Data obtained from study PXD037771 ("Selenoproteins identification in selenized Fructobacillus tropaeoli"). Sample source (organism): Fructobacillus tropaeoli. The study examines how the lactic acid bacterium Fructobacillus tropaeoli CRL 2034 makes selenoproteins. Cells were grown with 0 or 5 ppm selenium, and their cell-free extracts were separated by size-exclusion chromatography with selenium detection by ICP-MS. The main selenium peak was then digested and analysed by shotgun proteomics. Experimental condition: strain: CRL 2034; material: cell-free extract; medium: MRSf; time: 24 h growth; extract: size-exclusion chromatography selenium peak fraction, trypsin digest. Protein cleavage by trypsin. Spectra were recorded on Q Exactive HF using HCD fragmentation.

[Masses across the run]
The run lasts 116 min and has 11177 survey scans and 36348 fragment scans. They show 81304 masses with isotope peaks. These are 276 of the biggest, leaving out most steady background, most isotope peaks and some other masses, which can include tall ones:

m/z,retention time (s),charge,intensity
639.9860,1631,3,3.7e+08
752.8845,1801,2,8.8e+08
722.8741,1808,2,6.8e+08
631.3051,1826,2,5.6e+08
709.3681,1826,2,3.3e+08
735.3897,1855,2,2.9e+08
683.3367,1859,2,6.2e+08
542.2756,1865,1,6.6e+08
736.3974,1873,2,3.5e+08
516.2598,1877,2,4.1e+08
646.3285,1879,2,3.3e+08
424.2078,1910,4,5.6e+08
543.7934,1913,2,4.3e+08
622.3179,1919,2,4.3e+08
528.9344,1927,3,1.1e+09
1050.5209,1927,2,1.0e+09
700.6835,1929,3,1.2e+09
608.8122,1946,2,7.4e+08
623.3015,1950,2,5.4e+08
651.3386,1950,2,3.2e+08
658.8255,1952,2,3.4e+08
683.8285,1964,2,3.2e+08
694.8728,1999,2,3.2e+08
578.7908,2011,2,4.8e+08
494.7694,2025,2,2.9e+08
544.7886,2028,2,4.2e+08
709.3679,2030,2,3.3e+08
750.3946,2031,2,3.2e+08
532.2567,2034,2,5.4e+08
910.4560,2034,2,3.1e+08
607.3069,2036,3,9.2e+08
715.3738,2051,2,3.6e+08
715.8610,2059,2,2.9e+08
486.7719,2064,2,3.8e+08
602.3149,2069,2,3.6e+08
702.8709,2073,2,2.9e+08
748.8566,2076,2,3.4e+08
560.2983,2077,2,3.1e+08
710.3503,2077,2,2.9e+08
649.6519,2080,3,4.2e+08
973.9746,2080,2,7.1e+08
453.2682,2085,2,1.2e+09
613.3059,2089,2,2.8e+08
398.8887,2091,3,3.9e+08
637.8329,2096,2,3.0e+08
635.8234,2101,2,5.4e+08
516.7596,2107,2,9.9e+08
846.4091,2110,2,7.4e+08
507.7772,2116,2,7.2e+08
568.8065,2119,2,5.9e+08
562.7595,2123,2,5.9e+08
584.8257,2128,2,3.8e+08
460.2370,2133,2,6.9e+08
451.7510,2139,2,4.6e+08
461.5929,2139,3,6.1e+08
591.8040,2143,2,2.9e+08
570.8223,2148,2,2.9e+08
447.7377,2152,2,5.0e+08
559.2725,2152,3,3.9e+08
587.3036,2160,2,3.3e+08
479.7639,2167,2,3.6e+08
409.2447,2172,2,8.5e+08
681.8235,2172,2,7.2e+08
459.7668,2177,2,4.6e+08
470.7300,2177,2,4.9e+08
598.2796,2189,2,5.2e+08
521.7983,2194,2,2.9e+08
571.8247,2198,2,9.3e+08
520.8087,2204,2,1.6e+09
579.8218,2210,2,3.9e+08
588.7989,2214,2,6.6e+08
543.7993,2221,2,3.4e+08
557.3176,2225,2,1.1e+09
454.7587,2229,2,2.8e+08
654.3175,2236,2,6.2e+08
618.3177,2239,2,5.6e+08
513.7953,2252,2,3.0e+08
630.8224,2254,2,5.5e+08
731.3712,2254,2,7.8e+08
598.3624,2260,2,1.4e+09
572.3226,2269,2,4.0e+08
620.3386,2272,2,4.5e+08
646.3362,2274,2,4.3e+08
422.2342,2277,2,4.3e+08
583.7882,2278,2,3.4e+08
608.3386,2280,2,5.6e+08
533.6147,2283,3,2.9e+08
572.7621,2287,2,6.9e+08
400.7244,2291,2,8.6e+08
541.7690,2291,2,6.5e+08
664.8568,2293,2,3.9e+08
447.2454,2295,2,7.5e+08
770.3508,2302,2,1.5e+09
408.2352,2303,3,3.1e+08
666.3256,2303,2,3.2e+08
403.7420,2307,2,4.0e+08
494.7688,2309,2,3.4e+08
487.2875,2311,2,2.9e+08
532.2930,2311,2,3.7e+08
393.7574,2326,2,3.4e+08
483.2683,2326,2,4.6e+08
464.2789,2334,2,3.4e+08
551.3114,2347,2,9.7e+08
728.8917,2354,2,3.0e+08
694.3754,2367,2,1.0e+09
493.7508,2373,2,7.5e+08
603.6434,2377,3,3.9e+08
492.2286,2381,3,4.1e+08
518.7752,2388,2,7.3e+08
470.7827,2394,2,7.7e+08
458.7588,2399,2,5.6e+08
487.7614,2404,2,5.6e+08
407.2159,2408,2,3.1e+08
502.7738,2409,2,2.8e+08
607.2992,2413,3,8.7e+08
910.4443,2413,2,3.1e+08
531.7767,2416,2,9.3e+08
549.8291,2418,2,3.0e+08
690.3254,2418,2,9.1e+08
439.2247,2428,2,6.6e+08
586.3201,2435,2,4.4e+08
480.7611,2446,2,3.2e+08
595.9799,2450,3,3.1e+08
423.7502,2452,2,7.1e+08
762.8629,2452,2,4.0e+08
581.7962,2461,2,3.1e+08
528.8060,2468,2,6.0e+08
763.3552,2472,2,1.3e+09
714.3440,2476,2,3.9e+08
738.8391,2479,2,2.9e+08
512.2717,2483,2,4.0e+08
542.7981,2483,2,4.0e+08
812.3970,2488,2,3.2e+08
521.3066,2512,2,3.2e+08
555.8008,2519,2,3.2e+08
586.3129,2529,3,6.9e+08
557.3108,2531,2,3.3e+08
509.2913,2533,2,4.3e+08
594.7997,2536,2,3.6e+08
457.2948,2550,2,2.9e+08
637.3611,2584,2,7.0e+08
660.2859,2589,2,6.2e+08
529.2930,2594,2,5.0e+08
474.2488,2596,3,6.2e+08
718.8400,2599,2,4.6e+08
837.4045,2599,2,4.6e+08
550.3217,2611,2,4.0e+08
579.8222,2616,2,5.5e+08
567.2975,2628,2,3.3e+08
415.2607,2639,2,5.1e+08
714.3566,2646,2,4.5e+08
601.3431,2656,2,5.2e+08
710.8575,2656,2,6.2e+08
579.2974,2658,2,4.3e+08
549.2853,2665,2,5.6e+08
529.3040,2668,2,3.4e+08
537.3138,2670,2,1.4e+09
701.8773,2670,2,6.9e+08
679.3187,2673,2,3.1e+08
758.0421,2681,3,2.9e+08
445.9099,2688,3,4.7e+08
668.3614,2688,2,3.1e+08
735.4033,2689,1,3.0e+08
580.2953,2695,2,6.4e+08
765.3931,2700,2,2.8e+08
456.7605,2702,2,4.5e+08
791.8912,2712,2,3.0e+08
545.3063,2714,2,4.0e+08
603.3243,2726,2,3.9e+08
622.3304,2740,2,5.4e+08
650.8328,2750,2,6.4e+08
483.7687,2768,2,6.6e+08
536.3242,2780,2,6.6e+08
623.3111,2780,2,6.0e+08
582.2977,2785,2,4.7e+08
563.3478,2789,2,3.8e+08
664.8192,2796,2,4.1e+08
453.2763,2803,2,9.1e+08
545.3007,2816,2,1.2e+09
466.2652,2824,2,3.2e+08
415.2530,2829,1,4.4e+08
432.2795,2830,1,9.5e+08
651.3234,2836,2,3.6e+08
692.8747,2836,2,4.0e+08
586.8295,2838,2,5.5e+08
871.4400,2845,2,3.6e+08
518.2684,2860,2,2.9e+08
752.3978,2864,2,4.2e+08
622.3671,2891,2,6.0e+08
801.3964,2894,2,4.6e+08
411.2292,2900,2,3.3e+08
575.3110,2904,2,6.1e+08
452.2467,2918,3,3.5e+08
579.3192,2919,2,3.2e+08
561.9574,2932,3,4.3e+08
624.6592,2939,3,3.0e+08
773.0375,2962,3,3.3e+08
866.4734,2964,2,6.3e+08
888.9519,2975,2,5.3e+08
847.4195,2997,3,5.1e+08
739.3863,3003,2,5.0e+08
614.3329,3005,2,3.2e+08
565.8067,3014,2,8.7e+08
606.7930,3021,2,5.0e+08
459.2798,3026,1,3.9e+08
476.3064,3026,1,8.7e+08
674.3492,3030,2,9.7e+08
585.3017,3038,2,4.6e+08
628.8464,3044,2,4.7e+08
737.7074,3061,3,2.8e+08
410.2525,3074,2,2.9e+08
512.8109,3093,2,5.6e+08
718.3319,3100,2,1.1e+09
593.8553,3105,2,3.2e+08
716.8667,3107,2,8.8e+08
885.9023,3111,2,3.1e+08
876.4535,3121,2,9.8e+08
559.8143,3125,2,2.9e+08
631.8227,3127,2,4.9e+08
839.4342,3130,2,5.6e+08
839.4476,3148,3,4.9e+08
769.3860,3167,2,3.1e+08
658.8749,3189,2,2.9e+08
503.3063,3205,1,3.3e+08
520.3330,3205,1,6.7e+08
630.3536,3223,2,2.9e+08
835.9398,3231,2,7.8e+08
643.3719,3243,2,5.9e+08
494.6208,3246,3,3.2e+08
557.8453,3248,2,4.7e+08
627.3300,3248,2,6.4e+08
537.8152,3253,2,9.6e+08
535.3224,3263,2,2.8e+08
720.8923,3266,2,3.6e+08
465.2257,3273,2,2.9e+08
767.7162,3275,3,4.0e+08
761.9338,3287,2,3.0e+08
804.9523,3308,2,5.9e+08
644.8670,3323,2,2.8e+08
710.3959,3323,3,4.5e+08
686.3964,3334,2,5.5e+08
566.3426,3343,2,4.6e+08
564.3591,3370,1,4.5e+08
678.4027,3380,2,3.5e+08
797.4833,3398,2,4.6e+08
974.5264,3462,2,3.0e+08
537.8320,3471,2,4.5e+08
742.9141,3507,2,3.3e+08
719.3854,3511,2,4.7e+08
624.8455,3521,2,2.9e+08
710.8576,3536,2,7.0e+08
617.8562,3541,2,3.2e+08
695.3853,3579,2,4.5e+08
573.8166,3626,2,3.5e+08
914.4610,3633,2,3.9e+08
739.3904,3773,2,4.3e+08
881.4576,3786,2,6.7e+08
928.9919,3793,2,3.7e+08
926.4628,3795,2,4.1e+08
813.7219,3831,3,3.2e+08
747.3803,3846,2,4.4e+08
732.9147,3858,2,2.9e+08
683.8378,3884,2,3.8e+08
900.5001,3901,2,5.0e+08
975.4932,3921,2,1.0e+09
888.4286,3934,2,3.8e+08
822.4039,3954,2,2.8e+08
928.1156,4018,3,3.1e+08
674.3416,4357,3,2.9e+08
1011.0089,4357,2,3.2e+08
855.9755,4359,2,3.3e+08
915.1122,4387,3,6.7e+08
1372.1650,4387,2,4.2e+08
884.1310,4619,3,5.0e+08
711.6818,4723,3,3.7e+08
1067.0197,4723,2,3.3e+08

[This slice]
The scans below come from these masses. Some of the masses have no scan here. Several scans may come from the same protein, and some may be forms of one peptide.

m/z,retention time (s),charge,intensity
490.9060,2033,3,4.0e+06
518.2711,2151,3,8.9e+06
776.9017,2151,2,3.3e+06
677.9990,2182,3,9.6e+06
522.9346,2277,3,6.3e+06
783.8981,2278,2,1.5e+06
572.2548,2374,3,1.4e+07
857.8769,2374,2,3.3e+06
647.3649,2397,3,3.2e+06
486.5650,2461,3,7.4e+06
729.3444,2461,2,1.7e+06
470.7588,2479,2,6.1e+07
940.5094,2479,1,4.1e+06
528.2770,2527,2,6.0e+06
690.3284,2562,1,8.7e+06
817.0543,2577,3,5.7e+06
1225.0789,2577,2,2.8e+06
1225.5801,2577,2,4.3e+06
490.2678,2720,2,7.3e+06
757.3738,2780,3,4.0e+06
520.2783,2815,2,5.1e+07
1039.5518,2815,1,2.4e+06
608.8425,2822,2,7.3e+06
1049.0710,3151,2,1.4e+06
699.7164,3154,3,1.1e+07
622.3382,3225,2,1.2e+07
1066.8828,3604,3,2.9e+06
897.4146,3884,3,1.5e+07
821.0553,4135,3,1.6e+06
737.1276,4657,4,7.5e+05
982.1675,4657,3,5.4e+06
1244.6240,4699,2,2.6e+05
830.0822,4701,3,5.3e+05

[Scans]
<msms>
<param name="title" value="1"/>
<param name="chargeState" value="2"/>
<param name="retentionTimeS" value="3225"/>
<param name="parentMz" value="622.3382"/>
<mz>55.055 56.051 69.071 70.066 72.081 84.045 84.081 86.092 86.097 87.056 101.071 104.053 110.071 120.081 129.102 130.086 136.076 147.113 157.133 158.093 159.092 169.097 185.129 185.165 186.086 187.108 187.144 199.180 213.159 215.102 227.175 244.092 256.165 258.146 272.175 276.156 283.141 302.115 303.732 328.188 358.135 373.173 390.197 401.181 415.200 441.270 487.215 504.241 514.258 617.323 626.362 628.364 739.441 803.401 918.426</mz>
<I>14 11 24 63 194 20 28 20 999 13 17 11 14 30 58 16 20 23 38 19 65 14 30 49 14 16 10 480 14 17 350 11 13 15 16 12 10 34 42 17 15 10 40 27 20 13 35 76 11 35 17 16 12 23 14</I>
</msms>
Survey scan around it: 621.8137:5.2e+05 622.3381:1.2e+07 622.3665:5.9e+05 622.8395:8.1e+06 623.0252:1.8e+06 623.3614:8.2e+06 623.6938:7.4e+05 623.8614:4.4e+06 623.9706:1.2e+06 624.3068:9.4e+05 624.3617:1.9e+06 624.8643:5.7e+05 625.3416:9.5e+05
Fragment ions:
mz,ion
147.11,y1 +K
276.16,y2 +E
390.20,y3 +N
504.24,y4 +N
617.32,y5 +I
803.40,y6 +W
918.43,y7 +D
227.18,b2 +IL
441.27,b4 +VD
129.10,y1-H2O
130.09,y1-NH3
258.15,y2-H2O
373.17,y3-NH3
487.22,y4-NH3
199.18,a2
185.17,int LV-CO
187.11,int VD-CO
213.16,int LV
215.10,int VD
244.09,int NE
302.12,int DW
328.19,int LVD
358.14,int NNE
401.18,int VDW
415.20,int DWI
72.08,immonium V
84.05,immonium E-H2O
84.08,immonium K-NH3
86.10,immonium L/I
87.06,immonium N
159.09,immonium W
Top hit: ILVDWINNEK [high, 99%]

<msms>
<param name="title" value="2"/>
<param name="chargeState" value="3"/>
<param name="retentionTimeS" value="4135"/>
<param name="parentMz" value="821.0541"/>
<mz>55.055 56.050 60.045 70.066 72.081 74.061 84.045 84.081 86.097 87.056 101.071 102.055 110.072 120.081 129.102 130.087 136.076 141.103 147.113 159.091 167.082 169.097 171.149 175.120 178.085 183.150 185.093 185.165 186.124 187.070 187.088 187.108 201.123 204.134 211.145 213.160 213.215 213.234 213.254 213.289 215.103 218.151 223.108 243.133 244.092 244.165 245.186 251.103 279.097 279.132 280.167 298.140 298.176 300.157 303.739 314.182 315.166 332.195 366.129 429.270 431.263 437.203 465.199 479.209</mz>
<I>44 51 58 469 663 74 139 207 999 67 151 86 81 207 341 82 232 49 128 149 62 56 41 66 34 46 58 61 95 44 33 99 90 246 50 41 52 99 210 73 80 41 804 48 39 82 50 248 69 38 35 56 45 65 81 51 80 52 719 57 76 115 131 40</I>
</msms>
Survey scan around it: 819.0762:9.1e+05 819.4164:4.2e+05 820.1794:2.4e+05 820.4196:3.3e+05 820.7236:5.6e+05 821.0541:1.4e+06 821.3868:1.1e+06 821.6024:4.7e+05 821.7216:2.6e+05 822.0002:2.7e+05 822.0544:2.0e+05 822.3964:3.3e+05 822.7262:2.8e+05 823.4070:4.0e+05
Fragment ions: no ion series assigned
Top hit: no peptide assigned

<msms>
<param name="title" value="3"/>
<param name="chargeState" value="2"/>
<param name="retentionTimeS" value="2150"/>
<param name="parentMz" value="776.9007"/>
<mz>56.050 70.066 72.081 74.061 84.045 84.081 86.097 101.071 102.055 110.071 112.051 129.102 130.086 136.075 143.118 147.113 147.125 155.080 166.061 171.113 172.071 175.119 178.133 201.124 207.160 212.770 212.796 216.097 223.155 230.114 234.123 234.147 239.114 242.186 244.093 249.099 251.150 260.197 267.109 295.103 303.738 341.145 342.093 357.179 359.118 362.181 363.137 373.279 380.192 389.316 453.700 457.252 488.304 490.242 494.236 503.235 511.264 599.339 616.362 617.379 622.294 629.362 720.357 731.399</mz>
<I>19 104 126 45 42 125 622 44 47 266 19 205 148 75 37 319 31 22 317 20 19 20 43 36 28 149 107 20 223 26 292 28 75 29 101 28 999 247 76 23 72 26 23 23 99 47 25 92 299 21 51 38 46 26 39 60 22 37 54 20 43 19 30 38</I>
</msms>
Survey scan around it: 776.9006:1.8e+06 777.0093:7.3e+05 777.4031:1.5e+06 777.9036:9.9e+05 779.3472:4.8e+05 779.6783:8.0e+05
Fragment ions:
mz,ion
147.11,y1 +K
260.20,y2 +L
373.28,y3 +I
488.30,y4 +D
616.36,y5 +Q
731.40,y6 +D
720.36,y12++
251.15,b2 +LH
380.19,b3 +E
494.24,b4 +N
622.29,b5 +Q
362.18,b6++ +T
129.10,y1-H2O
130.09,y1-NH3
242.19,y2-H2O
599.34,y5-NH3
457.25,y8-H2O++
223.16,a2
201.12,int TV
216.10,int EN-CO
230.11,int QT
239.11,int HE-CO
244.09,int EN
249.10,int HE-H2O
267.11,int HE
357.18,int QDI
359.12,int DQD
72.08,immonium V
74.06,immonium T
84.05,immonium E-H2O
84.08,immonium K-NH3
86.10,immonium L/I
101.07,immonium Q
102.06,immonium E
110.07,immonium H
Top hit: LHENQTVDQDILK [high, 99%]

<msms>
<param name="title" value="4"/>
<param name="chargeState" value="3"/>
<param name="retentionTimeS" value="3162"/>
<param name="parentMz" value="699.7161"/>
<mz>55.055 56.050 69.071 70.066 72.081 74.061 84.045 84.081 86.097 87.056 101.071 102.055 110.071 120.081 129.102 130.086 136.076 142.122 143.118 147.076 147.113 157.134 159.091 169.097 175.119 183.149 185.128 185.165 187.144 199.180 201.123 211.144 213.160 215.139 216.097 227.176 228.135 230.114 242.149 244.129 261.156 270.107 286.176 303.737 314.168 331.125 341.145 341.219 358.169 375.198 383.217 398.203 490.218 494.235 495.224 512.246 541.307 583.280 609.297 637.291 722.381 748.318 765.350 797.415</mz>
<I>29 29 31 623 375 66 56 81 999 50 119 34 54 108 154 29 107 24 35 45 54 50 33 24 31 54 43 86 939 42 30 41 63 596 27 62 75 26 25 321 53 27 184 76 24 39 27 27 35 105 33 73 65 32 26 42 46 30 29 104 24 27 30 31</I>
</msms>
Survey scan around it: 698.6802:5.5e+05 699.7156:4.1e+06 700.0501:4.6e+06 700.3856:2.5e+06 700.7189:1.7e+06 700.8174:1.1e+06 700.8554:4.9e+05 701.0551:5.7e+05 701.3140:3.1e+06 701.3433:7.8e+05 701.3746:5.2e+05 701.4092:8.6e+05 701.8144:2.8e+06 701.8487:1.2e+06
Fragment ions:
mz,ion
147.11,y1 +K
74.06,y1++
261.16,y2 +N
375.20,y3 +N
490.22,y4 +D
637.29,y5 +F
765.35,y6 +Q
215.14,b2 +TI
286.18,b3 +A
797.42,b8
129.10,y1-H2O
130.09,y1-NH3
244.13,y2-NH3
358.17,y3-NH3
748.32,y6-NH3
187.14,a2
157.13,int IA-CO
169.10,int AP
183.15,int PI-CO
185.13,int IA
185.17,int LV-CO
199.18,int II-CO
211.14,int PI
213.16,int LV
227.18,int II
228.14,int VQ
270.11,int PGD
341.15,int APGD
341.22,int LVQ
398.20,int PGDK
512.25,int PGDKN
609.30,int PGDKNP
70.07,immonium P
72.08,immonium V
84.05,immonium Q-NH3
84.08,immonium K-NH3
86.10,immonium L/I
87.06,immonium N
101.07,immonium Q
120.08,immonium F
Top hit: TIAPGDKNPIILVQFDNNK [high, 99%]

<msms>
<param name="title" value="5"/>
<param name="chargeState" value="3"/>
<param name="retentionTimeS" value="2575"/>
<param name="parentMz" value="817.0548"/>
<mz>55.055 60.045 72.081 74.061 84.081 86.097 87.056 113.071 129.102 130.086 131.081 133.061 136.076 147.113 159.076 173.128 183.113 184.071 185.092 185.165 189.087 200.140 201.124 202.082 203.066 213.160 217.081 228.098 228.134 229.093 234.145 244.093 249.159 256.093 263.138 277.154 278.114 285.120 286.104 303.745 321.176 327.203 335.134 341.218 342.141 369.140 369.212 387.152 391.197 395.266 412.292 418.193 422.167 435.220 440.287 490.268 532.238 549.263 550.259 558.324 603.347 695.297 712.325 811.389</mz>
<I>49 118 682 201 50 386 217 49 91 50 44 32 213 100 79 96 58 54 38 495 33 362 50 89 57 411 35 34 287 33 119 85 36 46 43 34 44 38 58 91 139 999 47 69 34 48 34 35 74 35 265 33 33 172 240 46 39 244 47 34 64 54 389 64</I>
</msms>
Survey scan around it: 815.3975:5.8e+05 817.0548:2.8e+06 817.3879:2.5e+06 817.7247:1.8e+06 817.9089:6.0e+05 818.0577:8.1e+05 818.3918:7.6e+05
Fragment ions:
mz,ion
147.11,y1 +K
74.06,y1++
234.15,y2 +S
321.18,y3 +S
435.22,y4 +N
549.26,y5 +N
712.33,y6 +Y
811.39,y7 +V
213.16,b2 +VL
327.20,b3 +N
440.29,b4 +I
603.35,b5 +Y
129.10,y1-H2O
130.09,y1-NH3
418.19,y4-NH3
532.24,y5-NH3
695.30,y6-NH3
185.17,a2
412.29,a4
131.08,int TG-CO
159.08,int TG
173.13,int TV-CO
183.11,int TV-H2O
184.07,int NS-H2O
189.09,int ST
200.14,int LN-CO
201.12,int TV
202.08,int NS
203.07,int SD
217.08,int DT
228.13,int LN
229.09,int NN
249.16,int IY-CO
263.14,int VY
277.15,int IY
278.11,int YN
335.13,int YGN
341.22,int LNI
391.20,int NIY
422.17,int YGNS
60.05,immonium S
72.08,immonium V
84.08,immonium K-NH3
86.10,immonium L/I
87.06,immonium N
136.08,immonium Y
Top hit: VLNIYGNSTGGSASDTTVYNNSSK [fairly high, 90%]

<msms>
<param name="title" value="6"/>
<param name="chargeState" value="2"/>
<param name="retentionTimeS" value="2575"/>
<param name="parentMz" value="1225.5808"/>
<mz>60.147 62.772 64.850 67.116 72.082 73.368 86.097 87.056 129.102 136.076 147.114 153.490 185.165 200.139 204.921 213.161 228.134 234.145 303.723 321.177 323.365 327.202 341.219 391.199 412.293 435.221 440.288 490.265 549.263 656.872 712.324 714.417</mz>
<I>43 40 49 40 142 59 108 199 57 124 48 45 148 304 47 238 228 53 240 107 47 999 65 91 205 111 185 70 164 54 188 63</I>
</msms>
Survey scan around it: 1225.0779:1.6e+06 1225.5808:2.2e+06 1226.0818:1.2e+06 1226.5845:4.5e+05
Fragment ions:
mz,ion
147.11,y1 +K
234.15,y2 +S
321.18,y3 +S
435.22,y4 +N
549.26,y5 +N
712.32,y6 +Y
213.16,b2 +VL
327.20,b3 +N
440.29,b4 +I
129.10,y1-H2O
185.17,a2
412.29,a4
200.14,int LN-CO
228.13,int LN
341.22,int LNI
391.20,int NIY
72.08,immonium V
86.10,immonium L/I
87.06,immonium N
136.08,immonium Y
Top hit: VLNIYGNSTGGSASDTTVYNNSSK as its M+1 isotope [fairly high, 90%]

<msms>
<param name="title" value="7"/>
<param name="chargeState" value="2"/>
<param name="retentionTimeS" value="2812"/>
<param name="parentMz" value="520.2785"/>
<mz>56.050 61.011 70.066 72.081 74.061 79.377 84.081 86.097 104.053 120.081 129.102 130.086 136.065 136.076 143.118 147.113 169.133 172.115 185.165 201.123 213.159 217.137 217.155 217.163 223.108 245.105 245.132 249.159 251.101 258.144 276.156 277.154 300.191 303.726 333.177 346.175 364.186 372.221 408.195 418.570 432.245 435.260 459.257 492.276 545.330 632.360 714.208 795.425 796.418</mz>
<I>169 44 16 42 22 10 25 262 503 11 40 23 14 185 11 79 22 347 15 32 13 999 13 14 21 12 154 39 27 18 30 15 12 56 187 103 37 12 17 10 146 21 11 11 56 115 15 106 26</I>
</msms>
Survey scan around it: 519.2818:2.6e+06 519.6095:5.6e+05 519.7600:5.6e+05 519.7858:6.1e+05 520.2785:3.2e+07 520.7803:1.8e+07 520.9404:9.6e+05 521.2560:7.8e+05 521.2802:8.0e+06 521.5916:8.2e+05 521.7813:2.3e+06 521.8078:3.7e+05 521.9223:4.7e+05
Fragment ions:
mz,ion
147.11,y1 +K
276.16,y2 +E
333.18,y3 +G
432.25,y4 +V
545.33,y5 +L
632.36,y6 +S
795.43,y7 +Y
245.13,b2 +ML
408.20,b3 +Y
129.10,y1-H2O
130.09,y1-NH3
258.14,y2-H2O
217.14,a2
185.17,int LV-CO
201.12,int SL
213.16,int LV
223.11,int YS-CO
249.16,int LY-CO
251.10,int YS
277.15,int LY
300.19,int SLV
346.18,int LYS-H2O
364.19,int LYS
72.08,immonium V
84.08,immonium K-NH3
86.10,immonium L/I
104.05,immonium M
136.08,immonium Y
Top hit: MLYSLVGEK [high, 99%]

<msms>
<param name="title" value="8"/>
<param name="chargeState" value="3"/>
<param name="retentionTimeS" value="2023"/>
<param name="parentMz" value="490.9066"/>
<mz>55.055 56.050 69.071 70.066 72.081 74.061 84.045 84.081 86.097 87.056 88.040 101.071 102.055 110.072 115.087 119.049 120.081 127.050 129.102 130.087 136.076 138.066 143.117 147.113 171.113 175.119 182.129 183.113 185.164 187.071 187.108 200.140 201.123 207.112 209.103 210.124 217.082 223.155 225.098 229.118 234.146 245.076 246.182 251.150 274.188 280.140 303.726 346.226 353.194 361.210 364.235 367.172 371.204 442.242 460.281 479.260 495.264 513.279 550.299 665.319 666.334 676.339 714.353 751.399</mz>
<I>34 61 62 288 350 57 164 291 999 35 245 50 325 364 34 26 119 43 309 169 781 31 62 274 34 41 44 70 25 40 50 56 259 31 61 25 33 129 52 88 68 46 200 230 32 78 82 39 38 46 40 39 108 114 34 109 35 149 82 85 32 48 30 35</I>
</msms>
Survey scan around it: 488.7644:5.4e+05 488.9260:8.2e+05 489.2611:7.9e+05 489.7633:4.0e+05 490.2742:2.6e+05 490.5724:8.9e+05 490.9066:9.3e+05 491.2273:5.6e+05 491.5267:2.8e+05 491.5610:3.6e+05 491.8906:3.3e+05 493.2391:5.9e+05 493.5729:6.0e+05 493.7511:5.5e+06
Fragment ions:
mz,ion
147.11,y1 +K
74.06,y1++
234.15,y2 +S
371.20,y3 +H
442.24,y4 +A
513.28,y5 +A
676.34,y6 +Y
251.15,b2 +HL
364.24,b3 +L
479.26,b4 +D
550.30,b5 +A
665.32,b6 +D
129.10,y1-H2O
130.09,y1-NH3
353.19,y3-H2O
495.26,y5-H2O
346.23,b3-H2O
223.16,a2
187.07,int DA
201.12,int LD-CO
209.10,int AH
217.08,int DE-CO
225.10,int HS
229.12,int LD
245.08,int DE
280.14,int AAH
367.17,int AAHS
84.05,immonium E-H2O
84.08,immonium K-NH3
86.10,immonium L/I
88.04,immonium D
102.06,immonium E
110.07,immonium H
136.08,immonium Y
Top hit: HLLDADEYAAHSK as its M+1 isotope [high, 99%]

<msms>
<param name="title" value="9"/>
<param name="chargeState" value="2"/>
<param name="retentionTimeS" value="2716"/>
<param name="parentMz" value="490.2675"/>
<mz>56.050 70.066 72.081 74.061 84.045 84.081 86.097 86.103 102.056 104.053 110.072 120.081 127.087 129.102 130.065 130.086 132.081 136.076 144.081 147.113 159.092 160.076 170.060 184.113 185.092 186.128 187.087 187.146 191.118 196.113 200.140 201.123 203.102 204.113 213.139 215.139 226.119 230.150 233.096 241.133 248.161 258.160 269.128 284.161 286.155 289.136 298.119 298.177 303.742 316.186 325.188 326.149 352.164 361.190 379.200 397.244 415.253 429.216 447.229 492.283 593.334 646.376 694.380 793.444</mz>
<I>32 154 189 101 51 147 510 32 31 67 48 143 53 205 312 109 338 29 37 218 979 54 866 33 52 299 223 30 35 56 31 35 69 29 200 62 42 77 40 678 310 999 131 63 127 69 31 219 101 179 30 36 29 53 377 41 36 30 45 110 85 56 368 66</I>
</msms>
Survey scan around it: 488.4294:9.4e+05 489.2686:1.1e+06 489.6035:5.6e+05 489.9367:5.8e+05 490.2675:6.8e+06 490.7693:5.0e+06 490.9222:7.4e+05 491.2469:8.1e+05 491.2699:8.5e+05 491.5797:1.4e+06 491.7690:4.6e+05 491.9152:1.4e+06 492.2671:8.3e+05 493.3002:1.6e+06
Fragment ions:
mz,ion
147.11,y1 +K
248.16,y2 +T
379.20,y3 +M
492.28,y4 +I
593.33,y5 +T
694.38,y6 +T
793.44,y7 +V
286.16,b2 +WV
129.10,y1-H2O
130.09,y1-NH3
230.15,y2-H2O
361.19,y3-H2O
258.16,a2
185.09,int TT-H2O
187.15,int TI-CO
201.12,int VT
203.10,int TT
215.14,int TI
233.10,int MT
298.18,int TTI-H2O
316.19,int TTI
415.25,int VTTI
447.23,int TTIM
72.08,immonium V
74.06,immonium T
84.08,immonium K-NH3
86.10,immonium L/I
104.05,immonium M
159.09,immonium W
Top hit: WVTTIMTK [high, 99%]

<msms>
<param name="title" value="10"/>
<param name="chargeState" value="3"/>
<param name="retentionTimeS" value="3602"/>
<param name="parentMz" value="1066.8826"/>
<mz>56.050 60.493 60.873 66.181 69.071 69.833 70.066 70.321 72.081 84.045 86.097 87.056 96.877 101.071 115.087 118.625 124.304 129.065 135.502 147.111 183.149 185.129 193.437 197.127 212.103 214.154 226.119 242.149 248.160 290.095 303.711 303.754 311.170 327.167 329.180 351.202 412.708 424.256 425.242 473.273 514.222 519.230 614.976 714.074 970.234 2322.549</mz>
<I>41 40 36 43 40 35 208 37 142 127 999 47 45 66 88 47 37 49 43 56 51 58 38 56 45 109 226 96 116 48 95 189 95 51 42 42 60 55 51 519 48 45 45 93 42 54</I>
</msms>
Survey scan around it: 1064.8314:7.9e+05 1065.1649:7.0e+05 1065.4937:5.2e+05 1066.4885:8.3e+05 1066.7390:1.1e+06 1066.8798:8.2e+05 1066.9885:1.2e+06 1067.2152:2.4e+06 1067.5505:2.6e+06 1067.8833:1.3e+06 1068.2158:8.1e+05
Fragment ions:
mz,ion
147.11,y1 +K
248.16,y2 +T
473.27,y4 +PQ
242.15,b2 +QI
329.18,b3 +S
311.17,b3-H2O
424.26,b4-H2O
425.24,b4-NH3
101.07,a1
214.15,a2
129.07,int AG
185.13,int IA
212.10,int NP
226.12,int PQ
327.17,int PQT
514.22,int PQSNS
70.07,immonium P
84.05,immonium E-H2O
86.10,immonium L/I
87.06,immonium N
Top hit: QISIAGTYNGLILANPQSNSPLSAEGEPQTK [low, 60%]; something else [low, 40%]

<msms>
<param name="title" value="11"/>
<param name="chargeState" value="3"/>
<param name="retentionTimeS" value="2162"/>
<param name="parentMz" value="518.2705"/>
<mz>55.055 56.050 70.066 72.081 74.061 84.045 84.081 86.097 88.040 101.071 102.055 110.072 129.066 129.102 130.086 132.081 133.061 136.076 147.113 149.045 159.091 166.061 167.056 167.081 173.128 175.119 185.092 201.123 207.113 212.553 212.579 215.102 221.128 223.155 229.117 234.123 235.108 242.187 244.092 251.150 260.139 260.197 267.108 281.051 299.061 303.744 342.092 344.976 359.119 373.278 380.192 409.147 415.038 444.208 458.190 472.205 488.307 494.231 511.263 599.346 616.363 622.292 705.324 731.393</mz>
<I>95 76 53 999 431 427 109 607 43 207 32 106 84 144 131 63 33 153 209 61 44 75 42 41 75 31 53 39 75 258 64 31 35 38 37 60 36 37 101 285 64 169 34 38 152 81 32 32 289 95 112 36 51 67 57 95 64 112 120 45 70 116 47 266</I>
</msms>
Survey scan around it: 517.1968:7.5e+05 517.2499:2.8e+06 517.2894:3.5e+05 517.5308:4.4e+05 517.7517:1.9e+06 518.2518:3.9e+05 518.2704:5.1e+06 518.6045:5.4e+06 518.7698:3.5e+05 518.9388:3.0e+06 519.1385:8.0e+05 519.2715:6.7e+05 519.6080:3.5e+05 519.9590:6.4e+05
Same neutral mass as scan 3, in a different charge state and at about the same time. Shared peaks include that scan's b4, b5, y1, y2, y3, y4, y5 and y6.
Fragment ions:
mz,ion
147.11,y1 +K
74.06,y1++
260.20,y2 +L
373.28,y3 +I
488.31,y4 +D
616.36,y5 +Q
731.39,y6 +D
251.15,b2 +LH
380.19,b3 +E
494.23,b4 +N
622.29,b5 +Q
129.10,y1-H2O
130.09,y1-NH3
242.19,y2-H2O
705.32,b6-H2O
223.16,a2
173.13,int TV-CO
201.12,int TV
215.10,int VD
229.12,int DI
244.09,int EN
267.11,int HE
359.12,int DQD
444.21,int QTVD
458.19,int VDQD
472.21,int DQDI
72.08,immonium V
84.05,immonium E-H2O
84.08,immonium K-NH3
86.10,immonium L/I
88.04,immonium D
101.07,immonium Q
102.06,immonium E
110.07,immonium H
Top hit: LHENQTVDQDILK [high, 99%]

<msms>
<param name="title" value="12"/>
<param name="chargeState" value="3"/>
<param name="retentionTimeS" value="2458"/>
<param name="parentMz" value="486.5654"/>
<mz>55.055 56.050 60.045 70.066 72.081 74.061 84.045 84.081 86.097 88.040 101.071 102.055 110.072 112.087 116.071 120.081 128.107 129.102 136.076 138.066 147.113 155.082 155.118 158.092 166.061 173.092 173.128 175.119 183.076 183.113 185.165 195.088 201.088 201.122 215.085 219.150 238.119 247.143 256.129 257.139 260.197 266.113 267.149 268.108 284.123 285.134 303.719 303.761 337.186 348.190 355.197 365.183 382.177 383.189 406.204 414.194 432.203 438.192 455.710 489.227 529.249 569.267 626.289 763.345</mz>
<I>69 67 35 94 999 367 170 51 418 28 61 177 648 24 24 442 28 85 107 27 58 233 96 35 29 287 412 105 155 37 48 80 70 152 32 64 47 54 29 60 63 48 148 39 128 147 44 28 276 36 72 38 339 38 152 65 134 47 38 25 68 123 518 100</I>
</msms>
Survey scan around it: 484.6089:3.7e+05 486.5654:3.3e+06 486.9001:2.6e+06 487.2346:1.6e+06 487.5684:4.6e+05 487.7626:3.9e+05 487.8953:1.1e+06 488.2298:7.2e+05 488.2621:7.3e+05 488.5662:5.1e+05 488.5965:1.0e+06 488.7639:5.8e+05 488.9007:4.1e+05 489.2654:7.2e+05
Fragment ions:
mz,ion
175.12,y1 +R
406.20,y4 +GSS
569.27,y5 +Y
285.13,y5++
626.29,y6 +G
763.35,y7 +H
382.18,y7++
455.71,y8++ +F
529.25,y9++ +F
201.09,b2 +EA
158.09,y1-NH3
183.08,b2-H2O
284.12,b3-H2O
383.19,b4-H2O
102.06,a1
173.09,a2
173.13,int TV-CO
183.11,int TV-H2O
195.09,int HG
201.12,int TV
219.15,int VF-CO
247.14,int VF
348.19,int TVF
432.20,int FFH
489.23,int FFHG
60.05,immonium S
72.08,immonium V
74.06,immonium T
84.05,immonium E-H2O
110.07,immonium H
112.09,immonium R-NH3
120.08,immonium F
136.08,immonium Y
Top hit: EATVFFHGYGSSR [high, 99%]

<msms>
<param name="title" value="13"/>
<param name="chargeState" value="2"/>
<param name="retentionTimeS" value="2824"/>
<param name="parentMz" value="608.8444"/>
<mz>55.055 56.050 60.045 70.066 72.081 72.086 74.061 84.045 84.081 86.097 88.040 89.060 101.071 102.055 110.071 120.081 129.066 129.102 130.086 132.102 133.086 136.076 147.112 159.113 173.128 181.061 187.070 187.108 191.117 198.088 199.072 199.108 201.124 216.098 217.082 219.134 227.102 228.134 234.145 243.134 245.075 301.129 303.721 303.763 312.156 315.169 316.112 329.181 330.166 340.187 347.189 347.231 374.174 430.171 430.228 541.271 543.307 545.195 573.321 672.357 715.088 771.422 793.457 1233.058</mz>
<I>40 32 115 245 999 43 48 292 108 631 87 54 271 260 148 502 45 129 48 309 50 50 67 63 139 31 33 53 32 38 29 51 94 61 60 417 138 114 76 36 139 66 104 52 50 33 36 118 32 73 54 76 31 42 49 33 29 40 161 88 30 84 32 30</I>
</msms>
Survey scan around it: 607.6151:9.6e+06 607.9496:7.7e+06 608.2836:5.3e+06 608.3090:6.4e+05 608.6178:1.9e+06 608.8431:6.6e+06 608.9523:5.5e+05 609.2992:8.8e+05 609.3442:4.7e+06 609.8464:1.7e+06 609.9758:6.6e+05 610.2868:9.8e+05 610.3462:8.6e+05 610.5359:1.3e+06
Fragment ions: no ion series assigned
Top hit: unassigned

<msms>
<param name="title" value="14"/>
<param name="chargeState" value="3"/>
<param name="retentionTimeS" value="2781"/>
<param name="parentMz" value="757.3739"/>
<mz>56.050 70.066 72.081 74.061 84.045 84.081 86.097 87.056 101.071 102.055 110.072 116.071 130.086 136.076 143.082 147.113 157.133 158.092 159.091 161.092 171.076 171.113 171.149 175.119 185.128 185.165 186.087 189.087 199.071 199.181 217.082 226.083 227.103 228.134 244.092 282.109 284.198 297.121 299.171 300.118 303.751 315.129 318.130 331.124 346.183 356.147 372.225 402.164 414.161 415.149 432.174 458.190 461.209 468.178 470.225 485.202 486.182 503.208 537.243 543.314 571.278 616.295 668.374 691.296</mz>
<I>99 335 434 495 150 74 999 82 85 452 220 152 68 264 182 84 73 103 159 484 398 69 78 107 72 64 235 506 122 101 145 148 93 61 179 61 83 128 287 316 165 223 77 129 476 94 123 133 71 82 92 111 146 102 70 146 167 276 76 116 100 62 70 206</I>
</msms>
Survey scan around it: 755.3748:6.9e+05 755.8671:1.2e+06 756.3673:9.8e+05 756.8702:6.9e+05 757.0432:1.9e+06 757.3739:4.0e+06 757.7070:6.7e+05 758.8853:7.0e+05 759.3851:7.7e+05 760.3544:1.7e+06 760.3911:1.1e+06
Fragment ions:
mz,ion
175.12,y1 +R
346.18,y3 +NG
461.21,y4 +D
691.30,y6 +TE
571.28,y10++
189.09,b2 +TS
318.13,b3 +E
432.17,b4 +N
503.21,b5 +A
616.30,b6 +I
158.09,y1-NH3
171.08,b2-H2O
300.12,b3-H2O
414.16,b4-H2O
415.15,b4-NH3
485.20,b5-H2O
486.18,b5-NH3
74.06,a1
161.09,a2
157.13,int AI-CO
171.11,int IG
185.13,int AI
186.09,int NA
199.07,int SE-H2O
217.08,int SE
226.08,int EN-H2O
228.13,int LN
244.09,int EN
284.20,int IIG
297.12,int ENA-H2O
299.17,int NAI
315.13,int ENA
331.12,int SEN
402.16,int SENA
72.08,immonium V
84.05,immonium E-H2O
86.10,immonium L/I
87.06,immonium N
102.06,immonium E
110.07,immonium H
Top hit: TSENAIIGLNDHTLVTEDNGR as its M+1 isotope [high, 98%]

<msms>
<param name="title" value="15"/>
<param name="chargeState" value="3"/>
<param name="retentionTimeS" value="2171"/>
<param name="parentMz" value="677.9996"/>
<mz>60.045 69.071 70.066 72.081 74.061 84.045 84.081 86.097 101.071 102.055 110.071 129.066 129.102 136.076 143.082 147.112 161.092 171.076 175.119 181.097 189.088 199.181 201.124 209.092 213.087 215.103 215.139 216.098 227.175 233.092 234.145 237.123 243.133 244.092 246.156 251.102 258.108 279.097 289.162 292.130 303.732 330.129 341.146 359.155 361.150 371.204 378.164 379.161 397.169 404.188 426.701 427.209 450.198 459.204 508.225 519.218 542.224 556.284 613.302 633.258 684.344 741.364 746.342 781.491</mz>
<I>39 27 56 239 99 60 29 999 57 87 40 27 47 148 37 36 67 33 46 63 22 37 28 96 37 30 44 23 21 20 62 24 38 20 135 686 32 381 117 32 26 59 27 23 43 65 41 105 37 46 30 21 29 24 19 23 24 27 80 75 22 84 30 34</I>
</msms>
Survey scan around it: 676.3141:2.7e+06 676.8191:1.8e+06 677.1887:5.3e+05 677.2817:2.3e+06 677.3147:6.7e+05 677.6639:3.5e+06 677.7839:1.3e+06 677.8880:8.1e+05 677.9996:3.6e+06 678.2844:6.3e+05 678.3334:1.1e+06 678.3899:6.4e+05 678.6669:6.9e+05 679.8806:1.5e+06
Fragment ions:
mz,ion
147.11,y1 +K
74.06,y1++
234.15,y2 +S
371.20,y3 +H
556.28,y5 +GQ
613.30,y6 +G
684.34,y7 +A
741.36,y8 +G
129.10,y1-H2O
426.70,y9-H2O++
209.09,b2-NH3
397.17,b4-NH3
101.07,a1
258.11,int EGA
341.15,int QET-H2O
359.16,int QET
60.05,immonium S
70.07,immonium P
84.05,immonium E-H2O
84.08,immonium K-NH3
86.10,immonium L/I
102.06,immonium E
110.07,immonium H
136.08,immonium Y
Top hit: QPSTYQETLIEGAGGQHSK as its M+1 isotope [fairly high, 85%]; something else [very low, 15%]

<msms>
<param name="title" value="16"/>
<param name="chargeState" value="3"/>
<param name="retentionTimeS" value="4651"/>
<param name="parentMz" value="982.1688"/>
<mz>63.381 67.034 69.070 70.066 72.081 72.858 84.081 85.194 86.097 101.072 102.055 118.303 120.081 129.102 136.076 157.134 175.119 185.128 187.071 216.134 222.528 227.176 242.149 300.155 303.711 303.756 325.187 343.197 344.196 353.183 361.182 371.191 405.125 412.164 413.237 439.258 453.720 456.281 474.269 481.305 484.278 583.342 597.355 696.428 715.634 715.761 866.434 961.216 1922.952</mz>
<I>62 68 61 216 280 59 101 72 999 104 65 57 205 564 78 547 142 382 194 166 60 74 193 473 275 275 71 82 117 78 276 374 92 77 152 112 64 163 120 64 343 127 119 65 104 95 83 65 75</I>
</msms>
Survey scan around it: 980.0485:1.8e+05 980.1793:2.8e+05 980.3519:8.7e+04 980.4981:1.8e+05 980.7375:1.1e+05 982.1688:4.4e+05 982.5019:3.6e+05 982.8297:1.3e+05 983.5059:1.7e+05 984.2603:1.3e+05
Fragment ions:
mz,ion
175.12,y1 +R
361.18,y3 +GE
474.27,y4 +L
866.43,y7 +TQY
185.13,b2 +AL
242.15,b3 +G
371.19,b4 +E
484.28,b5 +L
597.36,b6 +L
696.43,b7 +V
353.18,b4-H2O
157.13,a2
343.20,a4
456.28,a5
187.07,int GE
216.13,int SK
227.18,int LL
300.16,int LGE
344.20,int PVF
405.13,int SDDS
413.24,int LGEL
70.07,immonium P
72.08,immonium V
84.08,immonium K-NH3
86.10,immonium L/I
101.07,immonium Q
102.06,immonium E
120.08,immonium F
136.08,immonium Y
Top hit: ALGELLVSDDSKPVFIDFMTQYLGER as its M+1 isotope [fairly high, 90%]

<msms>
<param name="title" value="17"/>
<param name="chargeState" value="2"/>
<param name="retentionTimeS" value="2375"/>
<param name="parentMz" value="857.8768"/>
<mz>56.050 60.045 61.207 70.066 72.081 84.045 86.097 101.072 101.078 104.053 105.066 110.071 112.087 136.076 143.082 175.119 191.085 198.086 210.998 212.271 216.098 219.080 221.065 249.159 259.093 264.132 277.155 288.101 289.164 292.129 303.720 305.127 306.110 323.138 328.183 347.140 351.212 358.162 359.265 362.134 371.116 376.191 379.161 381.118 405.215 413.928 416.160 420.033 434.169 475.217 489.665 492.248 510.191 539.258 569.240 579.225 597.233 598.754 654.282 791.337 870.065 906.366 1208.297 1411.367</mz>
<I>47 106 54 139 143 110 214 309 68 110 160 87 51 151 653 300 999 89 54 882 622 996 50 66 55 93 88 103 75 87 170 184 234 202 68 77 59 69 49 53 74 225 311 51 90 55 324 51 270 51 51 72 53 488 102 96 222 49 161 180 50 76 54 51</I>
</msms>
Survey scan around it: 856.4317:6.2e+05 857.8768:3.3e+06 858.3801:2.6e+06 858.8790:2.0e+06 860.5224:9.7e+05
Fragment ions:
mz,ion
175.12,y1 +R
289.16,y2 +N
376.19,y3 +S
539.26,y4 +Y
654.28,y5 +D
791.34,y6 +H
906.37,y7 +D
219.08,b2 +SM
306.11,b3 +S
434.17,b4 +Q
597.23,b5 +Y
288.10,b3-H2O
416.16,b4-H2O
579.23,b5-H2O
60.05,a1
191.09,a2
569.24,a5
198.09,int SQ-H2O
216.10,int SQ
249.16,int YL-CO
264.13,int QY-CO
277.16,int YL
292.13,int QY
328.18,int LVD
347.14,int MSQ
379.16,int SQY
405.22,int QYL
72.08,immonium V
84.05,immonium Q-NH3
86.10,immonium L/I
101.07,immonium Q
104.05,immonium M
110.07,immonium H
112.09,immonium R-NH3
136.08,immonium Y
Top hit: SMSQYLVDHDYSNR [high, 99%]

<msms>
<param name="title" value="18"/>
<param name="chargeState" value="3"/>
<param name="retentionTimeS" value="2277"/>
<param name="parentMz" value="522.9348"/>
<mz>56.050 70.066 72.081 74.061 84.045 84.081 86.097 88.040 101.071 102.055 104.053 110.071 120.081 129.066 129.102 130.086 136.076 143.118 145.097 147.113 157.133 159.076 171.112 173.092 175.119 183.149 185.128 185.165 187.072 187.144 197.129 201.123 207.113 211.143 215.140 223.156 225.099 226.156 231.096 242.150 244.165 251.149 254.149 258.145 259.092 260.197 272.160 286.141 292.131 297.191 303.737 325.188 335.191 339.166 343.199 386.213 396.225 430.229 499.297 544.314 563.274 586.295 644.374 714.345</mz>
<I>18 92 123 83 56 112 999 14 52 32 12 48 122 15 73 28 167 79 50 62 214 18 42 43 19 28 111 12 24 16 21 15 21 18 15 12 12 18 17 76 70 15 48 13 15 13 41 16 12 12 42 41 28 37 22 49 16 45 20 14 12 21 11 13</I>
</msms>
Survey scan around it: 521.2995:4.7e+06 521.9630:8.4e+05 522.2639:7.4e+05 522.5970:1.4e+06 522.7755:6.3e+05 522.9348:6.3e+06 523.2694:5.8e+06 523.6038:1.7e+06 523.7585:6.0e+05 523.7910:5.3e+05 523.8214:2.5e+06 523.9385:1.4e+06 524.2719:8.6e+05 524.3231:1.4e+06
Fragment ions:
mz,ion
147.11,y1 +K
74.06,y1++
335.19,y3 +ST
586.30,y5 +NH
714.35,y6 +Q
185.13,b2 +LA
242.15,b3 +G
129.10,y1-H2O
130.09,y1-NH3
157.13,a2
129.07,int AG
143.12,int GL-CO
145.10,int TA-CO
171.11,int GL
173.09,int TA
187.14,int LT-CO
197.13,int LT-H2O
215.14,int LT
225.10,int HS
254.15,int GLT-H2O
272.16,int GLT
292.13,int YQ
343.20,int AGLT
84.05,immonium Q-NH3
84.08,immonium K-NH3
86.10,immonium L/I
101.07,immonium Q
110.07,immonium H
136.08,immonium Y
Top hit: LAGLTAYYQNHSTK [fairly high, 90%]

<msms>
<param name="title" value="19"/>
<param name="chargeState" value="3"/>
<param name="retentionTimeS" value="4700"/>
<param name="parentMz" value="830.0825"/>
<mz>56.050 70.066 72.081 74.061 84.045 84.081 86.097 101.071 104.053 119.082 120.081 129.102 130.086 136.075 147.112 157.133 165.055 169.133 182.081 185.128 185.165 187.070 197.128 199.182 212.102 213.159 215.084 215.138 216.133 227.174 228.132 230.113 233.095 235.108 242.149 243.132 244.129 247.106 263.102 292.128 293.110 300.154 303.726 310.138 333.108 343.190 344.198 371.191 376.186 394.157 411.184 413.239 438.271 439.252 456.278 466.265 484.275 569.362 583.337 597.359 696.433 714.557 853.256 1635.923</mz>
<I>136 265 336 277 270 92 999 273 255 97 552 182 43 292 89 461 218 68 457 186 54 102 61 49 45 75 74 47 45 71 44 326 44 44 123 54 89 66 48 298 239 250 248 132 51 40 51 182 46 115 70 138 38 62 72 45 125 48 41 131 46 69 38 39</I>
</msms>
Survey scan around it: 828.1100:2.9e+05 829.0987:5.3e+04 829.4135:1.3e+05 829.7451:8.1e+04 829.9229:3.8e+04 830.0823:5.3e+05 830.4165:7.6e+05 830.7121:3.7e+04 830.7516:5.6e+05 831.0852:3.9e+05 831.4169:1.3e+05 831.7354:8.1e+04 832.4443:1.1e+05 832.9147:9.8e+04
Fragment ions:
mz,ion
182.08,y1 +Y
310.14,y2 +Q
411.18,y3 +T
185.13,b2 +AL
242.15,b3 +G
371.19,b4 +E
484.28,b5 +L
597.36,b6 +L
696.43,b7 +V
292.13,y2-H2O
293.11,y2-NH3
394.16,y3-NH3
466.27,b5-H2O
157.13,a2
456.28,a5
569.36,a6
169.13,int PV-CO
185.17,int LV-CO
187.07,int GE
197.13,int PV
199.18,int LL-CO
212.10,int TQ-H2O
213.16,int LV
215.08,int MT-H2O
215.14,int EL-CO
216.13,int SK
227.17,int LL
230.11,int TQ
233.10,int MT
235.11,int DF-CO
243.13,int EL
263.10,int DF
300.15,int LGE
344.20,int PVF
376.19,int FID
413.24,int LGEL
70.07,immonium P
72.08,immonium V
74.06,immonium T
84.05,immonium E-H2O
84.08,immonium K-NH3
86.10,immonium L/I
101.07,immonium Q
104.05,immonium M
120.08,immonium F
136.08,immonium Y
Top hit: ALGELLVSDDSKPVFIDFMTQY [fairly high, 90%]

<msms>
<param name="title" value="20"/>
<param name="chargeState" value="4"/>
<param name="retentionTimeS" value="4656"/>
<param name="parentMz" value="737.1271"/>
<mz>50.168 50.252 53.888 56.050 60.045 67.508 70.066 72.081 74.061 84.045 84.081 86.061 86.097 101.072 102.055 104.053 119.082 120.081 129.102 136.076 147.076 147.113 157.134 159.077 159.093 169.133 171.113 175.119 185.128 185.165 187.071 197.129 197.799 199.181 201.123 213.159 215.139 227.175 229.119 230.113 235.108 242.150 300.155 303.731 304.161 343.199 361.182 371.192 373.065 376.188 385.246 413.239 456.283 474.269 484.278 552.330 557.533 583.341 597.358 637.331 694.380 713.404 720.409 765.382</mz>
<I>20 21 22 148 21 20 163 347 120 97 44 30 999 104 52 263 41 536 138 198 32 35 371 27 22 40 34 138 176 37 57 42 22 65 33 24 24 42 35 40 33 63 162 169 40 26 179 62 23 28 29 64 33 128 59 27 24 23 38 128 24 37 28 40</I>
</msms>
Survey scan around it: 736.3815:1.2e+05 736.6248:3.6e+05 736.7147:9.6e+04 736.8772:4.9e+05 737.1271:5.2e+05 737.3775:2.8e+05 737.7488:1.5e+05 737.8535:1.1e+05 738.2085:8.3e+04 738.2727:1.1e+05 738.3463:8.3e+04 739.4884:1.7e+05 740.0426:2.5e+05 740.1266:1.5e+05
Fragment ions:
mz,ion
175.12,y1 +R
304.16,y2 +E
361.18,y3 +G
474.27,y4 +L
637.33,y5 +Y
765.38,y6 +Q
185.13,b2 +AL
242.15,b3 +G
371.19,b4 +E
484.28,b5 +L
597.36,b6 +L
157.13,a2
343.20,a4
456.28,a5
159.08,int GE-CO
169.13,int PV-CO
171.11,int LG
185.17,int LV-CO
187.07,int GE
197.13,int PV
199.18,int LL-CO
201.12,int ID-CO
213.16,int LV
227.18,int LL
229.12,int ID
230.11,int TQ
300.16,int LGE
376.19,int FID
413.24,int LGEL
60.05,immonium S
70.07,immonium P
72.08,immonium V
74.06,immonium T
84.05,immonium E-H2O
84.08,immonium K-NH3
86.10,immonium L/I
101.07,immonium Q
102.06,immonium E
104.05,immonium M
120.08,immonium F
136.08,immonium Y
Top hit: ALGELLVSDDSKPVFIDFMTQYLGER as its M+2 isotope [fairly high, 90%]

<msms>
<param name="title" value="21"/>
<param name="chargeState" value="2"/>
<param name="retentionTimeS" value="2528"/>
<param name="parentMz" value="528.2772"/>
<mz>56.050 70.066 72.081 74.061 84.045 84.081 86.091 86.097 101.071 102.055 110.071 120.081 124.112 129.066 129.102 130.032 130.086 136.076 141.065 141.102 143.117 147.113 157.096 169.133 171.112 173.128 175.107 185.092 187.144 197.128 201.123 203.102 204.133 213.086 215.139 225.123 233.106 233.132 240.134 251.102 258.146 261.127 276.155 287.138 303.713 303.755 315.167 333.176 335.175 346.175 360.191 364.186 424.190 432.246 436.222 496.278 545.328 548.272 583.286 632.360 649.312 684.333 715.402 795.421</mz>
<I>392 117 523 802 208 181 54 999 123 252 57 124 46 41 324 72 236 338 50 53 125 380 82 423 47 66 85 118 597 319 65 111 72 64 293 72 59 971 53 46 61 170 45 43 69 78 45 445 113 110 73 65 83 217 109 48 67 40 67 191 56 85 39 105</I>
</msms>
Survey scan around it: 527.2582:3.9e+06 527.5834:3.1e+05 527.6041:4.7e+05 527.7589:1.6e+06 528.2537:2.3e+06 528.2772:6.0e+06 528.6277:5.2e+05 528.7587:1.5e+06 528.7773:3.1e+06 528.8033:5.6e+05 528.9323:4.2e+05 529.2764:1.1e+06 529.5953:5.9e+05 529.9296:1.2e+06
Against scan 7, the neutral mass is about 16.00 Da heavier. The peaks in common include that scan's y1, y2, y3, y4, y5, y6 and y7. Moved by the same mass: that scan's b2 to 261.13, b3 to 424.19.
Fragment ions:
mz,ion
147.11,y1 +K
276.16,y2 +E
333.18,y3 +G
432.25,y4 +V
545.33,y5 +L
632.36,y6 +S
795.42,y7 +Y
261.13,b2 +M(ox)L
424.19,b3 +Y
129.10,y1-H2O
130.09,y1-NH3
258.15,y2-H2O
315.17,y3-H2O
197.13,b2-CH4SO
360.19,b3-CH4SO
233.13,a2
496.28,precursor-CH4SO++
157.10,int VG
173.13,int SL-CO
201.12,int SL
251.10,int YS
346.18,int LYS-H2O
364.19,int LYS
72.08,immonium V
84.05,immonium E-H2O
84.08,immonium K-NH3
86.10,immonium L/I
102.06,immonium E
136.08,immonium Y
Top hit: M(ox)LYSLVGEK [high, 99%]

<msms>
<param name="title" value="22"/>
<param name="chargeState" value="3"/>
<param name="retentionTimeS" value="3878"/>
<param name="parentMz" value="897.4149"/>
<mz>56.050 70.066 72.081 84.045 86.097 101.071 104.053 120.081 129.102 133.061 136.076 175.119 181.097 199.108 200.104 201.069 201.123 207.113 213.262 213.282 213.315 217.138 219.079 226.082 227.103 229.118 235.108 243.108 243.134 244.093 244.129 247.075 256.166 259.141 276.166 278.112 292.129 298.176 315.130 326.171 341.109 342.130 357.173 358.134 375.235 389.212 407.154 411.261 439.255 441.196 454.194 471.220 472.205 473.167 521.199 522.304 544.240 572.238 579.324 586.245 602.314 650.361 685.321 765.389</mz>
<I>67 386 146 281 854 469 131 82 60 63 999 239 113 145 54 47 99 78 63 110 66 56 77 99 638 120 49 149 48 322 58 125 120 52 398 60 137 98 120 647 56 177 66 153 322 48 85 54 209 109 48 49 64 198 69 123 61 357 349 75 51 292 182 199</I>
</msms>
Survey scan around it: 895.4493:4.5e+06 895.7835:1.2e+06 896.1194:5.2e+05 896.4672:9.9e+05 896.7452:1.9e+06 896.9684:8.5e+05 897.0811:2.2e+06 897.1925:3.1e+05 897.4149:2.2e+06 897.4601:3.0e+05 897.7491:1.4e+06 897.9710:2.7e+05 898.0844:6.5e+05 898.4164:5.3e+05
Fragment ions: no ion series assigned
Top hit: no peptide assigned

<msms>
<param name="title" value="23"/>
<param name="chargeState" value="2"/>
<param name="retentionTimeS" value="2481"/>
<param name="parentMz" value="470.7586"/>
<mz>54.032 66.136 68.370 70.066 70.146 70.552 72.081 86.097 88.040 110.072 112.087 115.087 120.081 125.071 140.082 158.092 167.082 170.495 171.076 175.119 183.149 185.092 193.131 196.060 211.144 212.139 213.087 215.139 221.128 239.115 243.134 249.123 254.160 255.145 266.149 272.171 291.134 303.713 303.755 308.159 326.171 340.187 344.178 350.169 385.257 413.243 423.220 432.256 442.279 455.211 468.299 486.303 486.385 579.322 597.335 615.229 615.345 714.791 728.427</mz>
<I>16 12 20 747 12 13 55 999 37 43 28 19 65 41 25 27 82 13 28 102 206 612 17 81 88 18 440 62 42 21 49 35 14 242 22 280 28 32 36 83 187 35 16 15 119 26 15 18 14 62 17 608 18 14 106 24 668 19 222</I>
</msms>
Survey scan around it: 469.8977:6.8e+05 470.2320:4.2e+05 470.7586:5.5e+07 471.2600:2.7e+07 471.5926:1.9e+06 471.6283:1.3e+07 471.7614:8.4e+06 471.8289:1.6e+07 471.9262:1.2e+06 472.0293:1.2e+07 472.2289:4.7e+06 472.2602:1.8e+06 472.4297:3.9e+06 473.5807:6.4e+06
Fragment ions:
mz,ion
175.12,y1 +R
272.17,y2 +P
385.26,y3 +I
486.30,y4 +T
615.35,y5 +E
728.43,y6 +L
413.24,y7++ +P
213.09,b2 +DP
326.17,b3 +L
455.21,b4 +E
158.09,y1-NH3
254.16,y2-H2O
255.15,y2-NH3
597.34,y5-H2O
308.16,b3-H2O
88.04,a1
185.09,a2
183.15,int PL-CO
211.14,int PL
215.14,int TI
243.13,int LE
340.19,int PLE
344.18,int LET
70.07,immonium P
86.10,immonium L/I
112.09,immonium R-NH3
Top hit: DPLETIPR [high, 99%]

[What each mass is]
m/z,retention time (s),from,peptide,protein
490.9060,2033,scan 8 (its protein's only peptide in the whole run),HLLDADEYAAHSK as its M+1 isotope,UPF0374/DUF402 family (YgaC) (A0A3F3H9L7) (rests on one peptide)
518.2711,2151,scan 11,LHENQTVDQDILK,Cell surface hydrolase (A0A3F3HCE2)
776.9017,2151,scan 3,LHENQTVDQDILK,Cell surface hydrolase (A0A3F3HCE2)
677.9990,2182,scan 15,QPSTYQETLIEGAGGQHSK as its M+1 isotope,Cell surface hydrolase (A0A3F3HCE2)
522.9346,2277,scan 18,LAGLTAYYQNHSTK,Cell surface hydrolase (A0A3F3HCE2)
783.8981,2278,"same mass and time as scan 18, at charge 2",LAGLTAYYQNHSTK,Cell surface hydrolase (A0A3F3HCE2)
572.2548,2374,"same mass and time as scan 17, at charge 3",SMSQYLVDHDYSNR,Cell surface hydrolase (A0A3F3HCE2)
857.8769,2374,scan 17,SMSQYLVDHDYSNR,Cell surface hydrolase (A0A3F3HCE2)
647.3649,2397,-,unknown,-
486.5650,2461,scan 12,EATVFFHGYGSSR,Cell surface hydrolase (A0A3F3HCE2)
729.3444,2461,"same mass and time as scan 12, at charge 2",EATVFFHGYGSSR,Cell surface hydrolase (A0A3F3HCE2)
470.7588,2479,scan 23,DPLETIPR,L-asparagine transporter or related permease (AnsP) (A0ABN9YI93)
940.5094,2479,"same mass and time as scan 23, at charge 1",DPLETIPR,L-asparagine transporter or related permease (AnsP) (A0ABN9YI93)
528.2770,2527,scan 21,M(ox)LYSLVGEK,L-asparagine transporter or related permease (AnsP) (A0ABN9YI93)
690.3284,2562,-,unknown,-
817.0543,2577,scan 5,VLNIYGNSTGGSASDTTVYNNSSK,Cell surface hydrolase (A0A3F3HCE2)
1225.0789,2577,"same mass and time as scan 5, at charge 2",VLNIYGNSTGGSASDTTVYNNSSK,Cell surface hydrolase (A0A3F3HCE2)
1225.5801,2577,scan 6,VLNIYGNSTGGSASDTTVYNNSSK as its M+1 isotope,Cell surface hydrolase (A0A3F3HCE2)
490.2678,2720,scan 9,WVTTIMTK,Cell surface hydrolase (A0A3F3HCE2)
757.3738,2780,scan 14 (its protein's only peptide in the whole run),TSENAIIGLNDHTLVTEDNGR as its M+1 isotope,UPF0374/DUF402 family (YgaC) (A0A3F3H9L7) (rests on one peptide)
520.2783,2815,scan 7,MLYSLVGEK,L-asparagine transporter or related permease (AnsP) (A0ABN9YI93)
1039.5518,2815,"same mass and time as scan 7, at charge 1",MLYSLVGEK,L-asparagine transporter or related permease (AnsP) (A0ABN9YI93)
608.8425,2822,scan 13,unknown,-
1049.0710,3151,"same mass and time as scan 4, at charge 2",TIAPGDKNPIILVQFDNNK,Cell surface hydrolase (A0A3F3HCE2)
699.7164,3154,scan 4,TIAPGDKNPIILVQFDNNK,Cell surface hydrolase (A0A3F3HCE2)
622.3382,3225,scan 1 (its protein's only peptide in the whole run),ILVDWINNEK,UPF0374/DUF402 family (YgaC) (A0A3F3H9L7) (rests on one peptide)
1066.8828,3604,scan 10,QISIAGTYNGLILANPQSNSPLSAEGEPQTK (uncertain),"Cell surface hydrolase (A0A3F3HCE2), if the peptide is right"
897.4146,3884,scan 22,unknown,-
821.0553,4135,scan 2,unknown,-
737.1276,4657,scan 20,ALGELLVSDDSKPVFIDFMTQYLGER as its M+2 isotope,L-asparagine transporter or related permease (AnsP) (A0ABN9YI93)
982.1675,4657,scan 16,ALGELLVSDDSKPVFIDFMTQYLGER as its M+1 isotope,L-asparagine transporter or related permease (AnsP) (A0ABN9YI93)
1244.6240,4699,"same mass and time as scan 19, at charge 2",ALGELLVSDDSKPVFIDFMTQY,L-asparagine transporter or related permease (AnsP) (A0ABN9YI93)
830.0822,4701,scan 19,ALGELLVSDDSKPVFIDFMTQY,L-asparagine transporter or related permease (AnsP) (A0ABN9YI93)

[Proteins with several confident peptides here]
- Scans 1, 8 and 14: 3 peptides of UPF0374/DUF402 family (YgaC) (FTRO_0030300, A0A3F3H9L7). These scans cover residues 39-59, 123-135 and 153-162 of its 189 residues.
- Scans 3, 4, 5, 6, 9, 11, 12, 15, 17 and 18: 8 peptides of Cell surface hydrolase (FTRO_0010760, A0A3F3HCE2). These scans cover residues 42-54, 59-72, 89-107, 117-124, 202-239 and 247-278 of its 282 residues. Scan 10 may belong here too.
- Scans 7, 16, 19, 20, 21 and 23: 4 peptides of L-asparagine transporter or related permease (AnsP) (R53137_KAKDMLNK_00073, A0ABN9YI93). These scans cover residues 62-87, 227-234 and 308-316 of its 445 residues.